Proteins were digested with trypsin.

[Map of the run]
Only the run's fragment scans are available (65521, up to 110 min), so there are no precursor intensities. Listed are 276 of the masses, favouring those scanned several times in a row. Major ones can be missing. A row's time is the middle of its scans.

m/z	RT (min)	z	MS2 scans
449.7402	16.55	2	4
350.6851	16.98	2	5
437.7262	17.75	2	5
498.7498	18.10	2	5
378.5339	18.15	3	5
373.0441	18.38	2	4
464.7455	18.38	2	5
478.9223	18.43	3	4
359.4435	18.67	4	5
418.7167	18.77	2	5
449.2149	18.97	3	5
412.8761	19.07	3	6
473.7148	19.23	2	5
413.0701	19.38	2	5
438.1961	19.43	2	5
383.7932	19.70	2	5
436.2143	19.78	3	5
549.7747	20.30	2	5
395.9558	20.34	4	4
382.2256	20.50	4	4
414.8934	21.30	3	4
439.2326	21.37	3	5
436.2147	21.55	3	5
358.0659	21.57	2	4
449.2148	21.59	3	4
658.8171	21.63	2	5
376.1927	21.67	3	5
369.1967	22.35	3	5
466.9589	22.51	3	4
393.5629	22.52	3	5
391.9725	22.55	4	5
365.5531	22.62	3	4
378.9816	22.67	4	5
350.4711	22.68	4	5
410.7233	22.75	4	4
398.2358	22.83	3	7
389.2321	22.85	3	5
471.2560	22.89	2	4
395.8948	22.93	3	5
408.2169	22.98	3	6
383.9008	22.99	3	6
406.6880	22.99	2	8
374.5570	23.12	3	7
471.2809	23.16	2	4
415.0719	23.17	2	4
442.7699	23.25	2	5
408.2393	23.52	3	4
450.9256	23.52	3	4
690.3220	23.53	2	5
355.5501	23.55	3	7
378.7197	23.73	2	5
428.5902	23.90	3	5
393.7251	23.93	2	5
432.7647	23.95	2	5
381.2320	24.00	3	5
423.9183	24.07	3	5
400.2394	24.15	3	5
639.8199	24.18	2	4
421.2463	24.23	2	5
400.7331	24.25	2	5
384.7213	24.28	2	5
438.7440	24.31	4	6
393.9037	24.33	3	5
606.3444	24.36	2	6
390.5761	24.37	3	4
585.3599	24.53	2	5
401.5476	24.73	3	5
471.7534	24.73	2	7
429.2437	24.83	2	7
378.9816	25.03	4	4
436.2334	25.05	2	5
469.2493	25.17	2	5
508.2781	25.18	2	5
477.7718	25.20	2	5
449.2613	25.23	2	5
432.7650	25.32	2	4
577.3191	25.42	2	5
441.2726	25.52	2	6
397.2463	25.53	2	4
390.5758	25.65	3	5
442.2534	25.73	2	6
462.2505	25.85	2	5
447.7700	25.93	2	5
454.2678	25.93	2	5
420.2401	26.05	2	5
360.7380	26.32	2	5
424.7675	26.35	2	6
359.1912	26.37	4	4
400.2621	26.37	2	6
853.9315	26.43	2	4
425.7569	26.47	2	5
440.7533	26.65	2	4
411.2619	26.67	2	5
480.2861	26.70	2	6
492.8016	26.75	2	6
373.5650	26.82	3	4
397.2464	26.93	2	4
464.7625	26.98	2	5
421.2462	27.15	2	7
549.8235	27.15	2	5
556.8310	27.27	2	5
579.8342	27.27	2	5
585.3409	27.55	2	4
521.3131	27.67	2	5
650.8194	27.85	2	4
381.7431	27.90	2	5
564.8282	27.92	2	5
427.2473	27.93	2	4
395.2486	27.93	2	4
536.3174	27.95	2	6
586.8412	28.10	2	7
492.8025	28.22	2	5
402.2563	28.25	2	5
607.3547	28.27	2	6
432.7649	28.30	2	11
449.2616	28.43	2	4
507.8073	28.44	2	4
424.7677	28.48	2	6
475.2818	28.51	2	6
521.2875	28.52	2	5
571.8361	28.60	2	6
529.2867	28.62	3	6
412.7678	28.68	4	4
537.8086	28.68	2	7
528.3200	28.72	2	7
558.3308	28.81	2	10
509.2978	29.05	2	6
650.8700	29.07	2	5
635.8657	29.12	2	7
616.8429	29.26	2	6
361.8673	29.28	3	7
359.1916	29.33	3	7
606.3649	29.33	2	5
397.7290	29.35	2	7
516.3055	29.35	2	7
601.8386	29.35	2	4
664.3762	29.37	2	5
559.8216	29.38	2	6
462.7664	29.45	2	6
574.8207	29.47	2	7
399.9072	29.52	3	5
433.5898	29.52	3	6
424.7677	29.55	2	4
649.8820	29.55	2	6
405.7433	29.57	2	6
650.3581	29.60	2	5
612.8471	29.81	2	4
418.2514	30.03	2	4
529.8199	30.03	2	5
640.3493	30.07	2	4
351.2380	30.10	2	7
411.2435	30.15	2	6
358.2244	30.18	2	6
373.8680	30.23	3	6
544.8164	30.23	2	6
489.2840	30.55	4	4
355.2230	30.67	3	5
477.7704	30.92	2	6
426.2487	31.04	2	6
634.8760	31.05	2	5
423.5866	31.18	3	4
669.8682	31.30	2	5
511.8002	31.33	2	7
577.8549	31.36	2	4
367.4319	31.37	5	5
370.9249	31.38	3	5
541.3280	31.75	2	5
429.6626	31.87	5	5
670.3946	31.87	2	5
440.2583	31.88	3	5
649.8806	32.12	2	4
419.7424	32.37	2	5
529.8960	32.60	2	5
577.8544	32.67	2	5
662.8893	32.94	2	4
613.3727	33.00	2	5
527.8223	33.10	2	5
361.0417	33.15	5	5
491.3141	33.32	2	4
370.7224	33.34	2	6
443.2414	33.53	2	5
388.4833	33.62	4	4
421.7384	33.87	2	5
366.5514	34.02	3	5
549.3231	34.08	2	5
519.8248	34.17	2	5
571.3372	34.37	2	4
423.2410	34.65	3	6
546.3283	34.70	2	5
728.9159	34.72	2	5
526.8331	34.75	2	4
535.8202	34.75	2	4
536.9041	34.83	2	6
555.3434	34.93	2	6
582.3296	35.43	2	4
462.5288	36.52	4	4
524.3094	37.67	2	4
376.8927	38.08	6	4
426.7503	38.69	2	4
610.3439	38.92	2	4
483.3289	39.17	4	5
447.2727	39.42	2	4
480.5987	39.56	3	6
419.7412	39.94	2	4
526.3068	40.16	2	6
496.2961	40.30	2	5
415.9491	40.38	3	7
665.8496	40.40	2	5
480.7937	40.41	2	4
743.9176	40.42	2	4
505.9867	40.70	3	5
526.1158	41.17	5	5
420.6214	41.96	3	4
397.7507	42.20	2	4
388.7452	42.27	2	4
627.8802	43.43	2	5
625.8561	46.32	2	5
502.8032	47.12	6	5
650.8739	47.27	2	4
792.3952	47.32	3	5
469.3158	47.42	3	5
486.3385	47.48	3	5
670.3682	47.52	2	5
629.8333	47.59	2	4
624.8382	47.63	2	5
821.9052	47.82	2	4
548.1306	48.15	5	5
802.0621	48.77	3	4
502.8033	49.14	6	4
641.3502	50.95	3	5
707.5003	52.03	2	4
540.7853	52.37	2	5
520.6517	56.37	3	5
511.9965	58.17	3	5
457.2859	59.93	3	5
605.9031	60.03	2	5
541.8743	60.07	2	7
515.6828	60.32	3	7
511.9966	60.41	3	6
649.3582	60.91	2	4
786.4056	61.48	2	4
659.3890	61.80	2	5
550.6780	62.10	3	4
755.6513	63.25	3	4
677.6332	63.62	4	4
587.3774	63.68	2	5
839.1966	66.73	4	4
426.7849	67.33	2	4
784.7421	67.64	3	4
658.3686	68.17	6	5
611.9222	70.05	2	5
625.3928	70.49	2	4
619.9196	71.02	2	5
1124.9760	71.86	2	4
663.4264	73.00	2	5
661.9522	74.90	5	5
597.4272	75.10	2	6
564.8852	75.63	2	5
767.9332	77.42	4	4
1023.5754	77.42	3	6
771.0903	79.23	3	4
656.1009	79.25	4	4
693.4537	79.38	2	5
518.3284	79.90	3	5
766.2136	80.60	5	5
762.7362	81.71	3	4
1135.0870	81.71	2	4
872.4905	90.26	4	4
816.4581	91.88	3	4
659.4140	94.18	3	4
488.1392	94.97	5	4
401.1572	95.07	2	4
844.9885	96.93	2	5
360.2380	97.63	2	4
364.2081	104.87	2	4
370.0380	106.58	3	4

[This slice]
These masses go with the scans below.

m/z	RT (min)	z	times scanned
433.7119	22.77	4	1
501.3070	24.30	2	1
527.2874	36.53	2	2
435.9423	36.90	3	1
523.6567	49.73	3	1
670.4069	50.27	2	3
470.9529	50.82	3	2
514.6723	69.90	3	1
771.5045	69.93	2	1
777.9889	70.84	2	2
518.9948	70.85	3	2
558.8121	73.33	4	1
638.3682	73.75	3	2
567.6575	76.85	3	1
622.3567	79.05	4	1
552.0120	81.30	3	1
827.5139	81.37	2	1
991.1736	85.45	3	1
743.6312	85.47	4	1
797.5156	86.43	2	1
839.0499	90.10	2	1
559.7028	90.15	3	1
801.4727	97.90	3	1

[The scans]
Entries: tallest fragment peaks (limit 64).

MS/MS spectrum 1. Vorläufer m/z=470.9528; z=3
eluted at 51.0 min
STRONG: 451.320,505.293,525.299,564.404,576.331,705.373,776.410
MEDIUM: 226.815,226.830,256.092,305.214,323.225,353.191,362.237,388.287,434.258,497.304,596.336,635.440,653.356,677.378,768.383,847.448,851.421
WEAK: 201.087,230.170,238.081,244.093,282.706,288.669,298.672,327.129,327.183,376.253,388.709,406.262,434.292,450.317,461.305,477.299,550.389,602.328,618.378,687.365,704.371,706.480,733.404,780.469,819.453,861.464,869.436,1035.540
Possible peptides:
1. [+304.2071]-EAAEAALK[+304.2071] [very strong]
Annotation:
451.320: y1
564.404: y2
282.706: y2++
635.440: y3
706.480: y4
434.258: b1
505.293: b2
576.331: b3
705.373: b4
776.410: b5
847.448: b6
434.292: y1-NH3
687.365: b4-H2O
406.262: a1
477.299: a2
677.378: a4
819.453: a6
201.087: int(AE)
305.214: tag ion

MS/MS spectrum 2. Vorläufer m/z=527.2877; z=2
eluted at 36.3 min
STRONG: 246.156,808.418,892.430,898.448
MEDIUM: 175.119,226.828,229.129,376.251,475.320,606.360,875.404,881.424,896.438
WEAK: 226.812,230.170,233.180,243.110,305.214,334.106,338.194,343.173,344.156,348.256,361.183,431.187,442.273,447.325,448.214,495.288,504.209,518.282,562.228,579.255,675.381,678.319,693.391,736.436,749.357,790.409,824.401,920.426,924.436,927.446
Possible peptides:
1. [+304.2071]-AVMSDAR [very strong]
Annotation:
175.119: y1
246.156: y2
361.183: y3
448.214: y4
579.255: y5
678.319: y6
376.251: b1
475.320: b2
606.360: b3
693.391: b4
808.418: b5
229.129: y2-NH3
343.173: y3-H2O
344.156: y3-NH3
431.187: y4-NH3
562.228: y5-NH3
675.381: b4-H2O
790.409: b5-H2O
348.256: a1
447.325: a2
518.282: prec-H2O++
334.106: int(MSD)
305.214: tag ion

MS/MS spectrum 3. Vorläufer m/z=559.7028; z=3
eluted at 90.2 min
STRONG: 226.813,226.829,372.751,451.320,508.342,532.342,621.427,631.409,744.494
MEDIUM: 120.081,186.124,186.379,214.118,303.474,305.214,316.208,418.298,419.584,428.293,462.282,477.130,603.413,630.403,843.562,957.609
Possible peptides:
1. [+304.2071]-LNVLVNVLGK[+304.2071] [very strong]
Annotation:
451.320: y1
508.342: y2
621.427: y3
630.403: y9++
418.298: b1
532.342: b2
631.409: b3
744.494: b4
843.562: b5
957.609: b6
603.413: a3
186.124: int(NV-CO)
214.118: int(NV)
305.214: tag ion

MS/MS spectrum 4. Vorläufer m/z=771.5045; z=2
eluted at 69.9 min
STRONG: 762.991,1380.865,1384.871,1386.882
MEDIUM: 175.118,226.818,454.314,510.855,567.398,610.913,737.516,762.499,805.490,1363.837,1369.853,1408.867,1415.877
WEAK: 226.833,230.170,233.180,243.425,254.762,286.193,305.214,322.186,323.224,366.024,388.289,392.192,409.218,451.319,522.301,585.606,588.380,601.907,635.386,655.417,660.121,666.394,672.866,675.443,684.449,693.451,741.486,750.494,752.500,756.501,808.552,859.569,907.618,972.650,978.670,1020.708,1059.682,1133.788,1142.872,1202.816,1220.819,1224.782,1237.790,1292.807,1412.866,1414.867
Possible peptides:
1. [+304.2071]-K[+304.2071]AVLLSFR [very strong]
Annotation:
175.118: y1
322.186: y2
409.218: y3
522.301: y4
635.386: y5
805.490: y7
737.516: b1
808.552: b2
907.618: b3
1020.708: b4
510.855: b4++
1133.788: b5
567.398: b5++
1220.819: b6
610.913: b6++
684.449: b7++
392.192: y3-NH3
1202.816: b6-H2O
601.907: b6-H2O++
675.443: b7-H2O++
762.499: prec-H2O++
762.991: prec-NH3++
305.214: tag ion

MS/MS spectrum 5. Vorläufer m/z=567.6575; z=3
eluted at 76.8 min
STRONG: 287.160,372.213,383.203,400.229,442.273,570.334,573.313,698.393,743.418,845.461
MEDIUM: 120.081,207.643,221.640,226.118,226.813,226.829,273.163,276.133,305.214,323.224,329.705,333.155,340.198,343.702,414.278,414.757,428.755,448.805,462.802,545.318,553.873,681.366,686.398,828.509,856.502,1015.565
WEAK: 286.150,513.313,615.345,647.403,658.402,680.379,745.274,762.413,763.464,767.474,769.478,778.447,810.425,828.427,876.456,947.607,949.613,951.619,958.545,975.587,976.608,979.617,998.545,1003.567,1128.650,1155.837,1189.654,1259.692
Possible peptides:
1. [+304.2071]-HMLGLFQGIPGAR [very strong]
Annotation:
400.229: y4
513.313: y5
570.334: y6
698.393: y7
845.461: y8
958.545: y9
1015.565: y10
1128.650: y11
1259.692: y12
442.273: b1
221.640: b1++
573.313: b2
287.160: b2++
686.398: b3
343.702: b3++
743.418: b4
372.213: b4++
856.502: b5
428.755: b5++
1003.567: b6
286.150: y3-NH3
383.203: y4-NH3
681.366: y7-NH3
828.427: y8-NH3
998.545: y10-NH3
414.278: a1
545.318: a2
658.402: a3
828.509: a5
226.118: int(PGA)
276.133: int(FQ)
333.155: int(FQG)
120.081: F immonium
305.214: tag ion

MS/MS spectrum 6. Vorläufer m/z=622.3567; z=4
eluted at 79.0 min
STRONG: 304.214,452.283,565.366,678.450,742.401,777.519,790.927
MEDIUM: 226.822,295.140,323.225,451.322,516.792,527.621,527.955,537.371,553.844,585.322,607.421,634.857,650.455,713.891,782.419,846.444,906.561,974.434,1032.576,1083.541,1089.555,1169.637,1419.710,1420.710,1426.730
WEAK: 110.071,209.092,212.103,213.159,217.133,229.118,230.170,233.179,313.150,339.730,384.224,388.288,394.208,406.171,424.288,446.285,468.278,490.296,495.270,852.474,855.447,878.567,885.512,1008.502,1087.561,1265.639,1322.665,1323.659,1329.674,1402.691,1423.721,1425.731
Possible peptides:
1. [+304.2071]-FLLVEPGGTVHFYDK[+304.2071]R [very strong]
Annotation:
607.421: y2
304.214: y2++
885.512: y4
1032.576: y5
516.792: y5++
1169.637: y6
585.322: y6++
634.857: y7++
713.891: y9++
742.401: y10++
495.270: y10+++
790.927: y11++
527.621: y11+++
855.447: y12++
452.283: b1
565.366: b2
678.450: b3
777.519: b4
906.561: b5
782.419: y11-NH3++
846.444: y12-H2O++
424.288: a1
537.371: a2
650.455: a3
878.567: a5
212.103: int(PGG)
213.159: int(LV)
229.118: int(VE)
313.150: int(PGGT)
110.071: H immonium
527.955: y11+++ M+1

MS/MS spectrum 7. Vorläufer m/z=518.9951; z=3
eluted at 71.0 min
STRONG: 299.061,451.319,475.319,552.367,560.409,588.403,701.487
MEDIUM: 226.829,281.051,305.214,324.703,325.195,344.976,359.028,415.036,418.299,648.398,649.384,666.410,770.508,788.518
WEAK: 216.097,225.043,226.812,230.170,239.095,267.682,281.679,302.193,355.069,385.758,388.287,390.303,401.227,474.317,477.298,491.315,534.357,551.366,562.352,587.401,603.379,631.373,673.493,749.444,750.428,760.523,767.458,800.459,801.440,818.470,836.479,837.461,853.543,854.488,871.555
Possible peptides:
1. [+304.2071]-LGLLSTNTK[+304.2071] [very strong]
Annotation:
451.319: y1
552.367: y2
666.410: y3
767.458: y4
854.488: y5
418.299: b1
475.319: b2
588.403: b3
701.487: b4
788.518: b5
534.357: y2-H2O
267.682: y2-H2O++
648.398: y3-H2O
649.384: y3-NH3
324.703: y3-H2O++
325.195: y3-NH3++
749.444: y4-H2O
750.428: y4-NH3
836.479: y5-H2O
837.461: y5-NH3
770.508: b5-H2O
871.555: b6-H2O
390.303: a1
560.409: a3
673.493: a4
760.523: a5
216.097: int(TN)
305.214: tag ion

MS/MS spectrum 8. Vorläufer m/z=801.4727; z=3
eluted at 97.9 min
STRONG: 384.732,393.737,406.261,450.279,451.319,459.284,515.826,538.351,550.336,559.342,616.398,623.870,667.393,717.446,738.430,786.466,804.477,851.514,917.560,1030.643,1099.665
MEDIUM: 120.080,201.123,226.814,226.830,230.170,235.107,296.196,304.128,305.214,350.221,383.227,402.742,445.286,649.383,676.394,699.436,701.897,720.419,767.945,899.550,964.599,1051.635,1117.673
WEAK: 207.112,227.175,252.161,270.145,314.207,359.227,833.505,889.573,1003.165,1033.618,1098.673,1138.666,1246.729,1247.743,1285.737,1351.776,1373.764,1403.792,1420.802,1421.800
Possible peptides:
1. [+304.2071]-TPLTSILSFSSLLAESK[+304.2071] [very strong]
Annotation:
451.319: y1
538.351: y2
667.393: y3
738.430: y4
851.514: y5
964.599: y6
1051.635: y7
1138.666: y8
1285.737: y9
406.261: b1
616.398: b3
717.446: b4
804.477: b5
917.560: b6
1030.643: b7
1117.673: b8
1351.776: b10
649.383: y3-H2O
720.419: y4-H2O
833.505: y5-H2O
1033.618: y7-H2O
699.436: b4-H2O
786.466: b5-H2O
899.550: b6-H2O
1099.665: b8-H2O
1246.729: b9-H2O
1420.802: b11-H2O
201.123: int(SI)
207.112: int(SF-CO)
227.175: int(IL)
235.107: int(SF)
296.196: int(SIL-H2O)
314.207: int(SIL)
120.080: F immonium
305.214: tag ion
1421.800: b11-H2O M+1

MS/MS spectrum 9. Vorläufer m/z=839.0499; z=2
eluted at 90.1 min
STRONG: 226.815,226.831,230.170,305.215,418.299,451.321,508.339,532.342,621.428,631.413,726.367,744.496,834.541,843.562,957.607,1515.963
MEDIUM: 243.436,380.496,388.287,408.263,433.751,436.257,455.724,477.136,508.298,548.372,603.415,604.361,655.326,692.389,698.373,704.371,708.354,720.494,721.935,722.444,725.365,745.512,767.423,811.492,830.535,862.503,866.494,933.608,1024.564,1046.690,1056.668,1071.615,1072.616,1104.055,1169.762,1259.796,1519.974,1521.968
The same neutral mass as scan 3, at another charge and at about the same time. Shared peaks include scan 3's b2, b3, b4, b5, b6, y1, y2 and y3.
Possible peptides:
1. [+304.2071]-LNVLVNVLGK[+304.2071] [very strong]
Annotation:
451.321: y1
508.339: y2
621.428: y3
720.494: y4
834.541: y5
933.608: y6
1046.690: y7
1259.796: y9
418.299: b1
532.342: b2
631.413: b3
744.496: b4
843.562: b5
957.607: b6
1056.668: b7
1169.762: b8
603.415: a3
830.535: prec-NH3++
305.215: tag ion

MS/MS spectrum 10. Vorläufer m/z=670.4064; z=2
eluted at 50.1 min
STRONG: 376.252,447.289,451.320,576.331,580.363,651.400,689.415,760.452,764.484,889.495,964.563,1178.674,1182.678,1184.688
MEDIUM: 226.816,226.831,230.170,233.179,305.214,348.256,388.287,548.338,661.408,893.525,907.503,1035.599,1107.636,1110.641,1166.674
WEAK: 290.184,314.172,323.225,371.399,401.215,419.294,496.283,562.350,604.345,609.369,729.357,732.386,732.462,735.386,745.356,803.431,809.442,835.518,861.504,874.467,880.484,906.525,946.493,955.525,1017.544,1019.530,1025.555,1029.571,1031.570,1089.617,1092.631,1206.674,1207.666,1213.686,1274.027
Possible peptides:
1. [+304.2071]-AAELAEK[+304.2071] [very strong]
Annotation:
451.320: y1
580.363: y2
651.400: y3
764.484: y4
893.525: y5
964.563: y6
376.252: b1
447.289: b2
576.331: b3
689.415: b4
760.452: b5
889.495: b6
562.350: y2-H2O
348.256: a1
419.294: a2
548.338: a3
732.462: a5
861.504: a6
661.408: prec-H2O++
314.172: int(AEL)
305.214: tag ion

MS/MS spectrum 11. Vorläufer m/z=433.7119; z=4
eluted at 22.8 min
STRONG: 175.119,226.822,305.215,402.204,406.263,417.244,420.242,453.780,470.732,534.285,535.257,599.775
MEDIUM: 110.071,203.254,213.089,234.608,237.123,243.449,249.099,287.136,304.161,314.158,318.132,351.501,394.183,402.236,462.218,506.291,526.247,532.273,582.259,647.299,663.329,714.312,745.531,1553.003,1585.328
Possible peptides:
1. [+304.2071]-DNEEHRDDIER [very strong]
Annotation:
175.119: y1
304.161: y2
417.244: y3
532.273: y4
647.299: y5
402.204: y6++
470.732: y7++
314.158: y7+++
535.257: y8++
599.775: y9++
420.242: b1
534.285: b2
663.329: b3
287.136: y2-NH3
462.218: y7-NH3++
526.247: y8-H2O++
506.291: a2
110.071: H immonium
305.215: tag ion

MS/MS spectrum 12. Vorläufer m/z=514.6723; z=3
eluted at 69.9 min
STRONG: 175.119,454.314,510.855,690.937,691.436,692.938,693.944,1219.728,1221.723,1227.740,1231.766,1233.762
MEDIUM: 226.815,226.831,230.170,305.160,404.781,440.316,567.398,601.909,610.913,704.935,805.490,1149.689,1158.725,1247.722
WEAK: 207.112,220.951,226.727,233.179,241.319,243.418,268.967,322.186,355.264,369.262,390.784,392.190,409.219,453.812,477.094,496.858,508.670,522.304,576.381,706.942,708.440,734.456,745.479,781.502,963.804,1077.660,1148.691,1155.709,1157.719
The same neutral mass as scan 4, at another charge and at about the same time. Recurring here: scan 4's b4++, b5++, b6++, y1, y2, y3, y4 and y7.
Possible peptides:
1. [+304.2071]-K[+304.2071]AVLLSFR [very strong]
Annotation:
175.119: y1
322.186: y2
409.219: y3
522.304: y4
734.456: y6
805.490: y7
369.262: b1++
404.781: b2++
454.314: b3++
510.855: b4++
567.398: b5++
610.913: b6++
305.160: y2-NH3
392.190: y3-NH3
601.909: b6-H2O++
508.670: prec-H2O+++

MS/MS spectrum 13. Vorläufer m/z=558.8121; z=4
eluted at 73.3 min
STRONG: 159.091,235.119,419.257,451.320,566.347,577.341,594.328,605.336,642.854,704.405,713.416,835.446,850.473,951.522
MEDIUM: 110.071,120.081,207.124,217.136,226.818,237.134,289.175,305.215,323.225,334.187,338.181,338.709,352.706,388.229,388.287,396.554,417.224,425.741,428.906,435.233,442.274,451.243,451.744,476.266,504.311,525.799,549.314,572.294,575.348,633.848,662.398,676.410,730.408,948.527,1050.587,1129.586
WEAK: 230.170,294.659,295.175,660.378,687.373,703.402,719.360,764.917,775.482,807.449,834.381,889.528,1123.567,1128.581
Possible peptides:
1. [+304.2071]-NWVMIPHVTHFDK[+304.2071] [very strong]
Annotation:
451.320: y1
566.347: y2
713.416: y3
850.473: y4
425.741: y4++
951.522: y5
476.266: y5++
1050.587: y6
525.799: y6++
594.328: y7++
396.554: y7+++
642.854: y8++
428.906: y8+++
764.917: y10++
419.257: b1
605.336: b2
704.405: b3
835.446: b4
948.527: b5
417.224: y4-NH3++
633.848: y8-H2O++
687.373: b3-NH3
577.341: a2
676.410: a3
807.449: a4
207.124: int(PH-CO)
235.119: int(PH)
237.134: int(HV)
334.187: int(PHV)
338.181: int(HVT)
435.233: int(PHVT)
572.294: int(PHVTH)
719.360: int(PHVTHF)
110.071: H immonium
120.081: F immonium
159.091: W immonium
305.215: tag ion
Probable co-eluting peptide: [+304.2071]-HFAQNLIVGFAR (3+, m/z 559.66): y5 549.314, b3 660.378, y6 662.398, y7 775.482, y8 889.528

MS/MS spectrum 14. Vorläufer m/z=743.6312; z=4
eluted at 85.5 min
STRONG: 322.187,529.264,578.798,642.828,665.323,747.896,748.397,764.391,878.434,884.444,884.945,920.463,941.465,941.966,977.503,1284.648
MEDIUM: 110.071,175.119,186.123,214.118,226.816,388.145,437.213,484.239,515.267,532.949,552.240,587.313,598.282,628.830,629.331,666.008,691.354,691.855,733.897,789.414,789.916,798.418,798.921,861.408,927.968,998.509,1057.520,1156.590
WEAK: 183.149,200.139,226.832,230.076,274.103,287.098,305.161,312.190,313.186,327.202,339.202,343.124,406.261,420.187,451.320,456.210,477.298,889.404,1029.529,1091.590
Possible peptides:
1. [+304.2071]-TAEGGAEHVQPITGDNIVNVLDDFR [very strong]
Annotation:
175.119: y1
322.187: y2
437.213: y3
552.240: y4
665.323: y5
764.391: y6
878.434: y7
977.503: y8
406.261: b1
477.298: b2
920.463: b7
1057.520: b8
529.264: b8++
1156.590: b9
578.798: b9++
1284.648: b10
642.828: b10++
691.354: b11++
747.896: b12++
798.418: b13++
884.444: b15++
941.465: b16++
305.161: y2-NH3
420.187: y3-NH3
861.408: y7-NH3
789.414: b13-H2O++
1029.529: a8
186.123: int(VN-CO)
214.118: int(VN)
230.076: int(DN)
274.103: int(TGD)
287.098: int(GDN)
312.190: int(PIT)
313.186: int(VNV)
327.202: int(NIV)
339.202: int(QPI)
388.145: int(TGDN)
484.239: int(PITGD)
598.282: int(PITGDN)
110.071: H immonium
691.855: b11++ M+1
748.397: b12++ M+1
789.916: b13-H2O++ M+1
798.921: b13++ M+1
884.945: b15++ M+1
941.966: b16++ M+1

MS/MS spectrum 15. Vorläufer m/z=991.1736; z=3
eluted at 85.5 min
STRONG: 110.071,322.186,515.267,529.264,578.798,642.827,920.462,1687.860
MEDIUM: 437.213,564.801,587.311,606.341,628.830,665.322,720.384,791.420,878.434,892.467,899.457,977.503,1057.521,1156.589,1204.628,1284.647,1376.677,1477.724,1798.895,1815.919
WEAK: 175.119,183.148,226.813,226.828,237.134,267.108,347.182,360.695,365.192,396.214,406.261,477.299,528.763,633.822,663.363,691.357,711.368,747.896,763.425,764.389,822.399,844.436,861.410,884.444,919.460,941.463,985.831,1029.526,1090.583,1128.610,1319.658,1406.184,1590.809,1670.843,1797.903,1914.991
Same neutral mass as scan 14, in a different charge state and at about the same time. The peaks in common include scan 14's b16++, y1, y2, y3, y5, y6, y7 and y8.
Possible peptides:
1. [+304.2071]-TAEGGAEHVQPITGDNIVNVLDDFR [very strong]
Annotation:
175.119: y1
322.186: y2
437.213: y3
665.322: y5
764.389: y6
878.434: y7
977.503: y8
1090.583: y9
1204.628: y10
1319.658: y11
1376.677: y12
1477.724: y13
1590.809: y14
1687.860: y15
844.436: y15++
1815.919: y16
1914.991: y17
406.261: b1
477.299: b2
606.341: b3
663.363: b4
720.384: b5
791.420: b6
920.462: b7
1057.521: b8
529.264: b8++
1156.589: b9
578.798: b9++
1284.647: b10
642.827: b10++
691.357: b11++
747.896: b12++
884.444: b15++
941.463: b16++
861.410: y7-NH3
1670.843: y15-NH3
1797.903: y16-H2O
1798.895: y16-NH3
899.457: y16-H2O++
633.822: b10-H2O++
763.425: a6
892.467: a7
1029.526: a8
237.134: int(HV)
267.108: int(EH)
365.192: int(HVQ)
110.071: H immonium

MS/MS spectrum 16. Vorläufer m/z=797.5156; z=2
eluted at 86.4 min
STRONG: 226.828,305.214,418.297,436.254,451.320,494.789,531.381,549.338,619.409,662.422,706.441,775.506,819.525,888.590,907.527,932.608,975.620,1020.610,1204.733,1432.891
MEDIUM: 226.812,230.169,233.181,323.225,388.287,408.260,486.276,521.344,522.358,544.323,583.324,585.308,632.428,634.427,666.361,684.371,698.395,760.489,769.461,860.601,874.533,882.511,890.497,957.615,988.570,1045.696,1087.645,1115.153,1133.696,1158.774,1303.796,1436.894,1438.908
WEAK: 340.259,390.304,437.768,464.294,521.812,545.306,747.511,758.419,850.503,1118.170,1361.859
Possible peptides:
1. [+304.2071]-MLILISPAK[+304.2071] [very strong]
Annotation:
451.320: y1
522.358: y2
619.409: y3
706.441: y4
819.525: y5
932.608: y6
1045.696: y7
1158.774: y8
436.254: b1
549.338: b2
662.422: b3
775.506: b4
888.590: b5
975.620: b6
957.615: b6-H2O
408.260: a1
521.344: a2
634.427: a3
747.511: a4
860.601: a5
340.259: int(LIL)
305.214: tag ion

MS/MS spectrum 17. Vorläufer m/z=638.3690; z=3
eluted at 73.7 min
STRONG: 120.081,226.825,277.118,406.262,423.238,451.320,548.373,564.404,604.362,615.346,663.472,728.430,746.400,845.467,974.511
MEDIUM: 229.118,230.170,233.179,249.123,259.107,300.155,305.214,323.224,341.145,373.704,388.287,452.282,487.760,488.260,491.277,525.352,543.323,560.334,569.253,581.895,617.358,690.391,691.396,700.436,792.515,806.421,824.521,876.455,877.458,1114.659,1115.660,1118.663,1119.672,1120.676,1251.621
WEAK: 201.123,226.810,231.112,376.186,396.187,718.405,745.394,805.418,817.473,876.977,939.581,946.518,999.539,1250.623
Possible peptides:
1. [+304.2071]-TPGGEVEFEVIK[+304.2071] [very strong]
Annotation:
451.320: y1
564.404: y2
663.472: y3
792.515: y4
939.581: y5
406.262: b1
560.334: b3
617.358: b4
746.400: b5
845.467: b6
974.511: b7
1250.623: b9
718.405: a5
817.473: a6
946.518: a7
201.123: int(EV-CO)
229.118: int(EV)
249.123: int(EF-CO)
259.107: int(EF-H2O)
277.118: int(EF)
341.145: int(PGGE)
376.186: int(VEF)
569.253: int(PGGEVE)
120.081: F immonium
305.214: tag ion
1251.621: b9 M+1

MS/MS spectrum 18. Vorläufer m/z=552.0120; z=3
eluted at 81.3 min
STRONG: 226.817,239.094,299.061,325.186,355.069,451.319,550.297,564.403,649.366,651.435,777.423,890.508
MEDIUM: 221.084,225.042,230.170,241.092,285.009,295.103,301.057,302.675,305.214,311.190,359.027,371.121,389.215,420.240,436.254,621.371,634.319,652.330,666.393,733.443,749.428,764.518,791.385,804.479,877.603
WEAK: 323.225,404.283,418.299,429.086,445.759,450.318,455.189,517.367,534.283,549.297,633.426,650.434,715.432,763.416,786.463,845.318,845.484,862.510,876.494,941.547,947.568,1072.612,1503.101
Possible peptides:
1. [+304.2071]-MNVQLISLK[+304.2071] [very strong]
Annotation:
451.319: y1
564.403: y2
651.435: y3
764.518: y4
877.603: y5
436.254: b1
550.297: b2
649.366: b3
777.423: b4
890.508: b5
633.426: y3-H2O
1072.612: b7-H2O
621.371: a3
749.428: a4
862.510: a5
305.214: tag ion

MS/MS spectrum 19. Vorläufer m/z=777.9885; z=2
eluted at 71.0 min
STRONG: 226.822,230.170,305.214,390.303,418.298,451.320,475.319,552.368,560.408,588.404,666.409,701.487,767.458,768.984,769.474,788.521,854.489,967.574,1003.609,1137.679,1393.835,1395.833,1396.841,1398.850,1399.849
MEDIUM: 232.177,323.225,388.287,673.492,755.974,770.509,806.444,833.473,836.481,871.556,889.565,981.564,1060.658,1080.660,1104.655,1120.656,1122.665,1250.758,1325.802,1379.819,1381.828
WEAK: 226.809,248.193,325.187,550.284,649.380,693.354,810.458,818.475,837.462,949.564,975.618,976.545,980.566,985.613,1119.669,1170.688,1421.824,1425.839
Same neutral mass as scan 7, in a different charge state and at about the same time. Recurring here: that scan's b3, b4, b5, y1, y2, y3, y4 and y5.
Possible peptides:
1. [+304.2071]-LGLLSTNTK[+304.2071] [very strong]
Annotation:
451.320: y1
552.368: y2
666.409: y3
767.458: y4
854.489: y5
967.574: y6
1080.660: y7
1137.679: y8
418.298: b1
475.319: b2
588.404: b3
701.487: b4
788.521: b5
889.565: b6
1003.609: b7
1104.655: b8
649.380: y3-NH3
836.481: y5-H2O
837.462: y5-NH3
949.564: y6-H2O
1119.669: y8-H2O
1120.656: y8-NH3
770.509: b5-H2O
871.556: b6-H2O
390.303: a1
560.408: a3
673.492: a4
975.618: a7
768.984: prec-H2O++
769.474: prec-NH3++
305.214: tag ion

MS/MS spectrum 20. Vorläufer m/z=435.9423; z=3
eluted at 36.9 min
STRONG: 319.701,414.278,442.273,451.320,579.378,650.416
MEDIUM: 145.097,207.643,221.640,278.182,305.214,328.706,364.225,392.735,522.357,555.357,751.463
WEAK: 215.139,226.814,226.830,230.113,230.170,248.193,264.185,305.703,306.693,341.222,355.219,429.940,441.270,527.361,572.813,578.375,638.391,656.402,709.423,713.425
Possible peptides:
1. [+304.2071]-HITAGAK[+304.2071] [very strong]
Annotation:
451.320: y1
522.357: y2
579.378: y3
650.416: y4
751.463: y5
442.273: b1
221.640: b1++
555.357: b2
278.182: b2++
656.402: b3
328.706: b3++
364.225: b4++
392.735: b5++
638.391: b3-H2O
319.701: b3-H2O++
355.219: b4-H2O++
414.278: a1
527.361: a2
429.940: prec-H2O+++
215.139: int(IT)
230.113: int(TAG)
305.214: tag ion

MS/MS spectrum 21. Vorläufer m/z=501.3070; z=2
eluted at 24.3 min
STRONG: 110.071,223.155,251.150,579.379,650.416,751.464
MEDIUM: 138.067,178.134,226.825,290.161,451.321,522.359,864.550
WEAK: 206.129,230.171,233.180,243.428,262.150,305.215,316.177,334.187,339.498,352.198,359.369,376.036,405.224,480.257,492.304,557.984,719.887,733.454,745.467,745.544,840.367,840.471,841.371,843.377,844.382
Relative to scan 20, this peptide measures about 304.21 Da lighter. Recurring here: scan 20's y1, y2, y3, y4 and y5. Moved by the same mass: that scan's b2 to 251.150, b3 to 352.198.
Possible peptides:
1. HITAGAK[+304.2071] [very strong]
Annotation:
451.321: y1
522.359: y2
579.379: y3
650.416: y4
751.464: y5
864.550: y6
251.150: b2
352.198: b3
480.257: b5
733.454: y5-H2O
334.187: b3-H2O
405.224: b4-H2O
223.155: a2
492.304: prec-H2O++
110.071: H immonium
305.215: tag ion

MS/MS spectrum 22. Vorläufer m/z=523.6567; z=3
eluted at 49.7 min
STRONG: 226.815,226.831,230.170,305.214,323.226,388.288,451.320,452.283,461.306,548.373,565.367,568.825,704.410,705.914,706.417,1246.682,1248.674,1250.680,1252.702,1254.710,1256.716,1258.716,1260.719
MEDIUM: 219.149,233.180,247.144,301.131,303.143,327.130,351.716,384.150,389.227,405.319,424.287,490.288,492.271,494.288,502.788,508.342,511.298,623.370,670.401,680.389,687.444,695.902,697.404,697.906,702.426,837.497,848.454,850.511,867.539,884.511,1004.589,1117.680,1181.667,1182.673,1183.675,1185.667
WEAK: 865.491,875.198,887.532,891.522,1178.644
Possible peptides:
1. [+304.2071]-FIHYRPK[+304.2071] [strong]
Annotation:
451.320: y1
548.373: y2
867.539: y4
1004.589: y5
1117.680: y6
452.283: b1
565.367: b2
702.426: b3
351.716: b3++
865.491: b4
511.298: b5++
687.444: y3-NH3
850.511: y4-NH3
494.288: y5-NH3++
502.788: b5-NH3++
424.287: a1
837.497: a4
305.214: tag ion

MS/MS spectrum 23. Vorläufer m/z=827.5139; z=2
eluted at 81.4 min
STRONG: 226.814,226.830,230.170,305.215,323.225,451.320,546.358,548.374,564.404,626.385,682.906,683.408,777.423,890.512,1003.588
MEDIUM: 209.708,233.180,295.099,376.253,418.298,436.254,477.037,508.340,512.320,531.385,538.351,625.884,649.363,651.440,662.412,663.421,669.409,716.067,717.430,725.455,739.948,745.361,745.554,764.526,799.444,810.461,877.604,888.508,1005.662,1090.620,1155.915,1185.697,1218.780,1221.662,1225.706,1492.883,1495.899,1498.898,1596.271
The same neutral mass as scan 18, in a different charge state and at about the same time. Shared peaks include that scan's b3, b4, b5, y1, y2, y3, y4 and y5.
Possible peptides:
1. [+304.2071]-MNVQLISLK[+304.2071] [very strong]
Annotation:
451.320: y1
564.404: y2
651.440: y3
764.526: y4
877.604: y5
1005.662: y6
1218.780: y8
436.254: b1
649.363: b3
777.423: b4
890.512: b5
1003.588: b6
1090.620: b7
1185.697: b8-H2O
305.215: tag ion

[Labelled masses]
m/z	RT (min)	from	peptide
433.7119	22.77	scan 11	[+304.2071]-DNEEHRDDIER
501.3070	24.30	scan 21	HITAGAK[+304.2071]
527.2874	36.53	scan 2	[+304.2071]-AVMSDAR
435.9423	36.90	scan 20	[+304.2071]-HITAGAK[+304.2071]
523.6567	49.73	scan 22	[+304.2071]-FIHYRPK[+304.2071]
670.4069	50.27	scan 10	[+304.2071]-AAELAEK[+304.2071]
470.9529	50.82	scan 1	[+304.2071]-EAAEAALK[+304.2071]
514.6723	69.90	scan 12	[+304.2071]-K[+304.2071]AVLLSFR
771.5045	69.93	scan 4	[+304.2071]-K[+304.2071]AVLLSFR
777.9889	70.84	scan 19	[+304.2071]-LGLLSTNTK[+304.2071]
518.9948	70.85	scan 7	[+304.2071]-LGLLSTNTK[+304.2071]
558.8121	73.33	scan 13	[+304.2071]-NWVMIPHVTHFDK[+304.2071]
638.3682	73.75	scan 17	[+304.2071]-TPGGEVEFEVIK[+304.2071]
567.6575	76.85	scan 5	[+304.2071]-HMLGLFQGIPGAR
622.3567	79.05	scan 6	[+304.2071]-FLLVEPGGTVHFYDK[+304.2071]R
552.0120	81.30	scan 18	[+304.2071]-MNVQLISLK[+304.2071]
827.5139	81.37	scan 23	[+304.2071]-MNVQLISLK[+304.2071]
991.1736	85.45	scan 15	[+304.2071]-TAEGGAEHVQPITGDNIVNVLDDFR
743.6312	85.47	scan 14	[+304.2071]-TAEGGAEHVQPITGDNIVNVLDDFR
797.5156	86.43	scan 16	[+304.2071]-MLILISPAK[+304.2071]
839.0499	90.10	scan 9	[+304.2071]-LNVLVNVLGK[+304.2071]
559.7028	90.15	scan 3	[+304.2071]-LNVLVNVLGK[+304.2071]
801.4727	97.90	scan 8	[+304.2071]-TPLTSILSFSSLLAESK[+304.2071]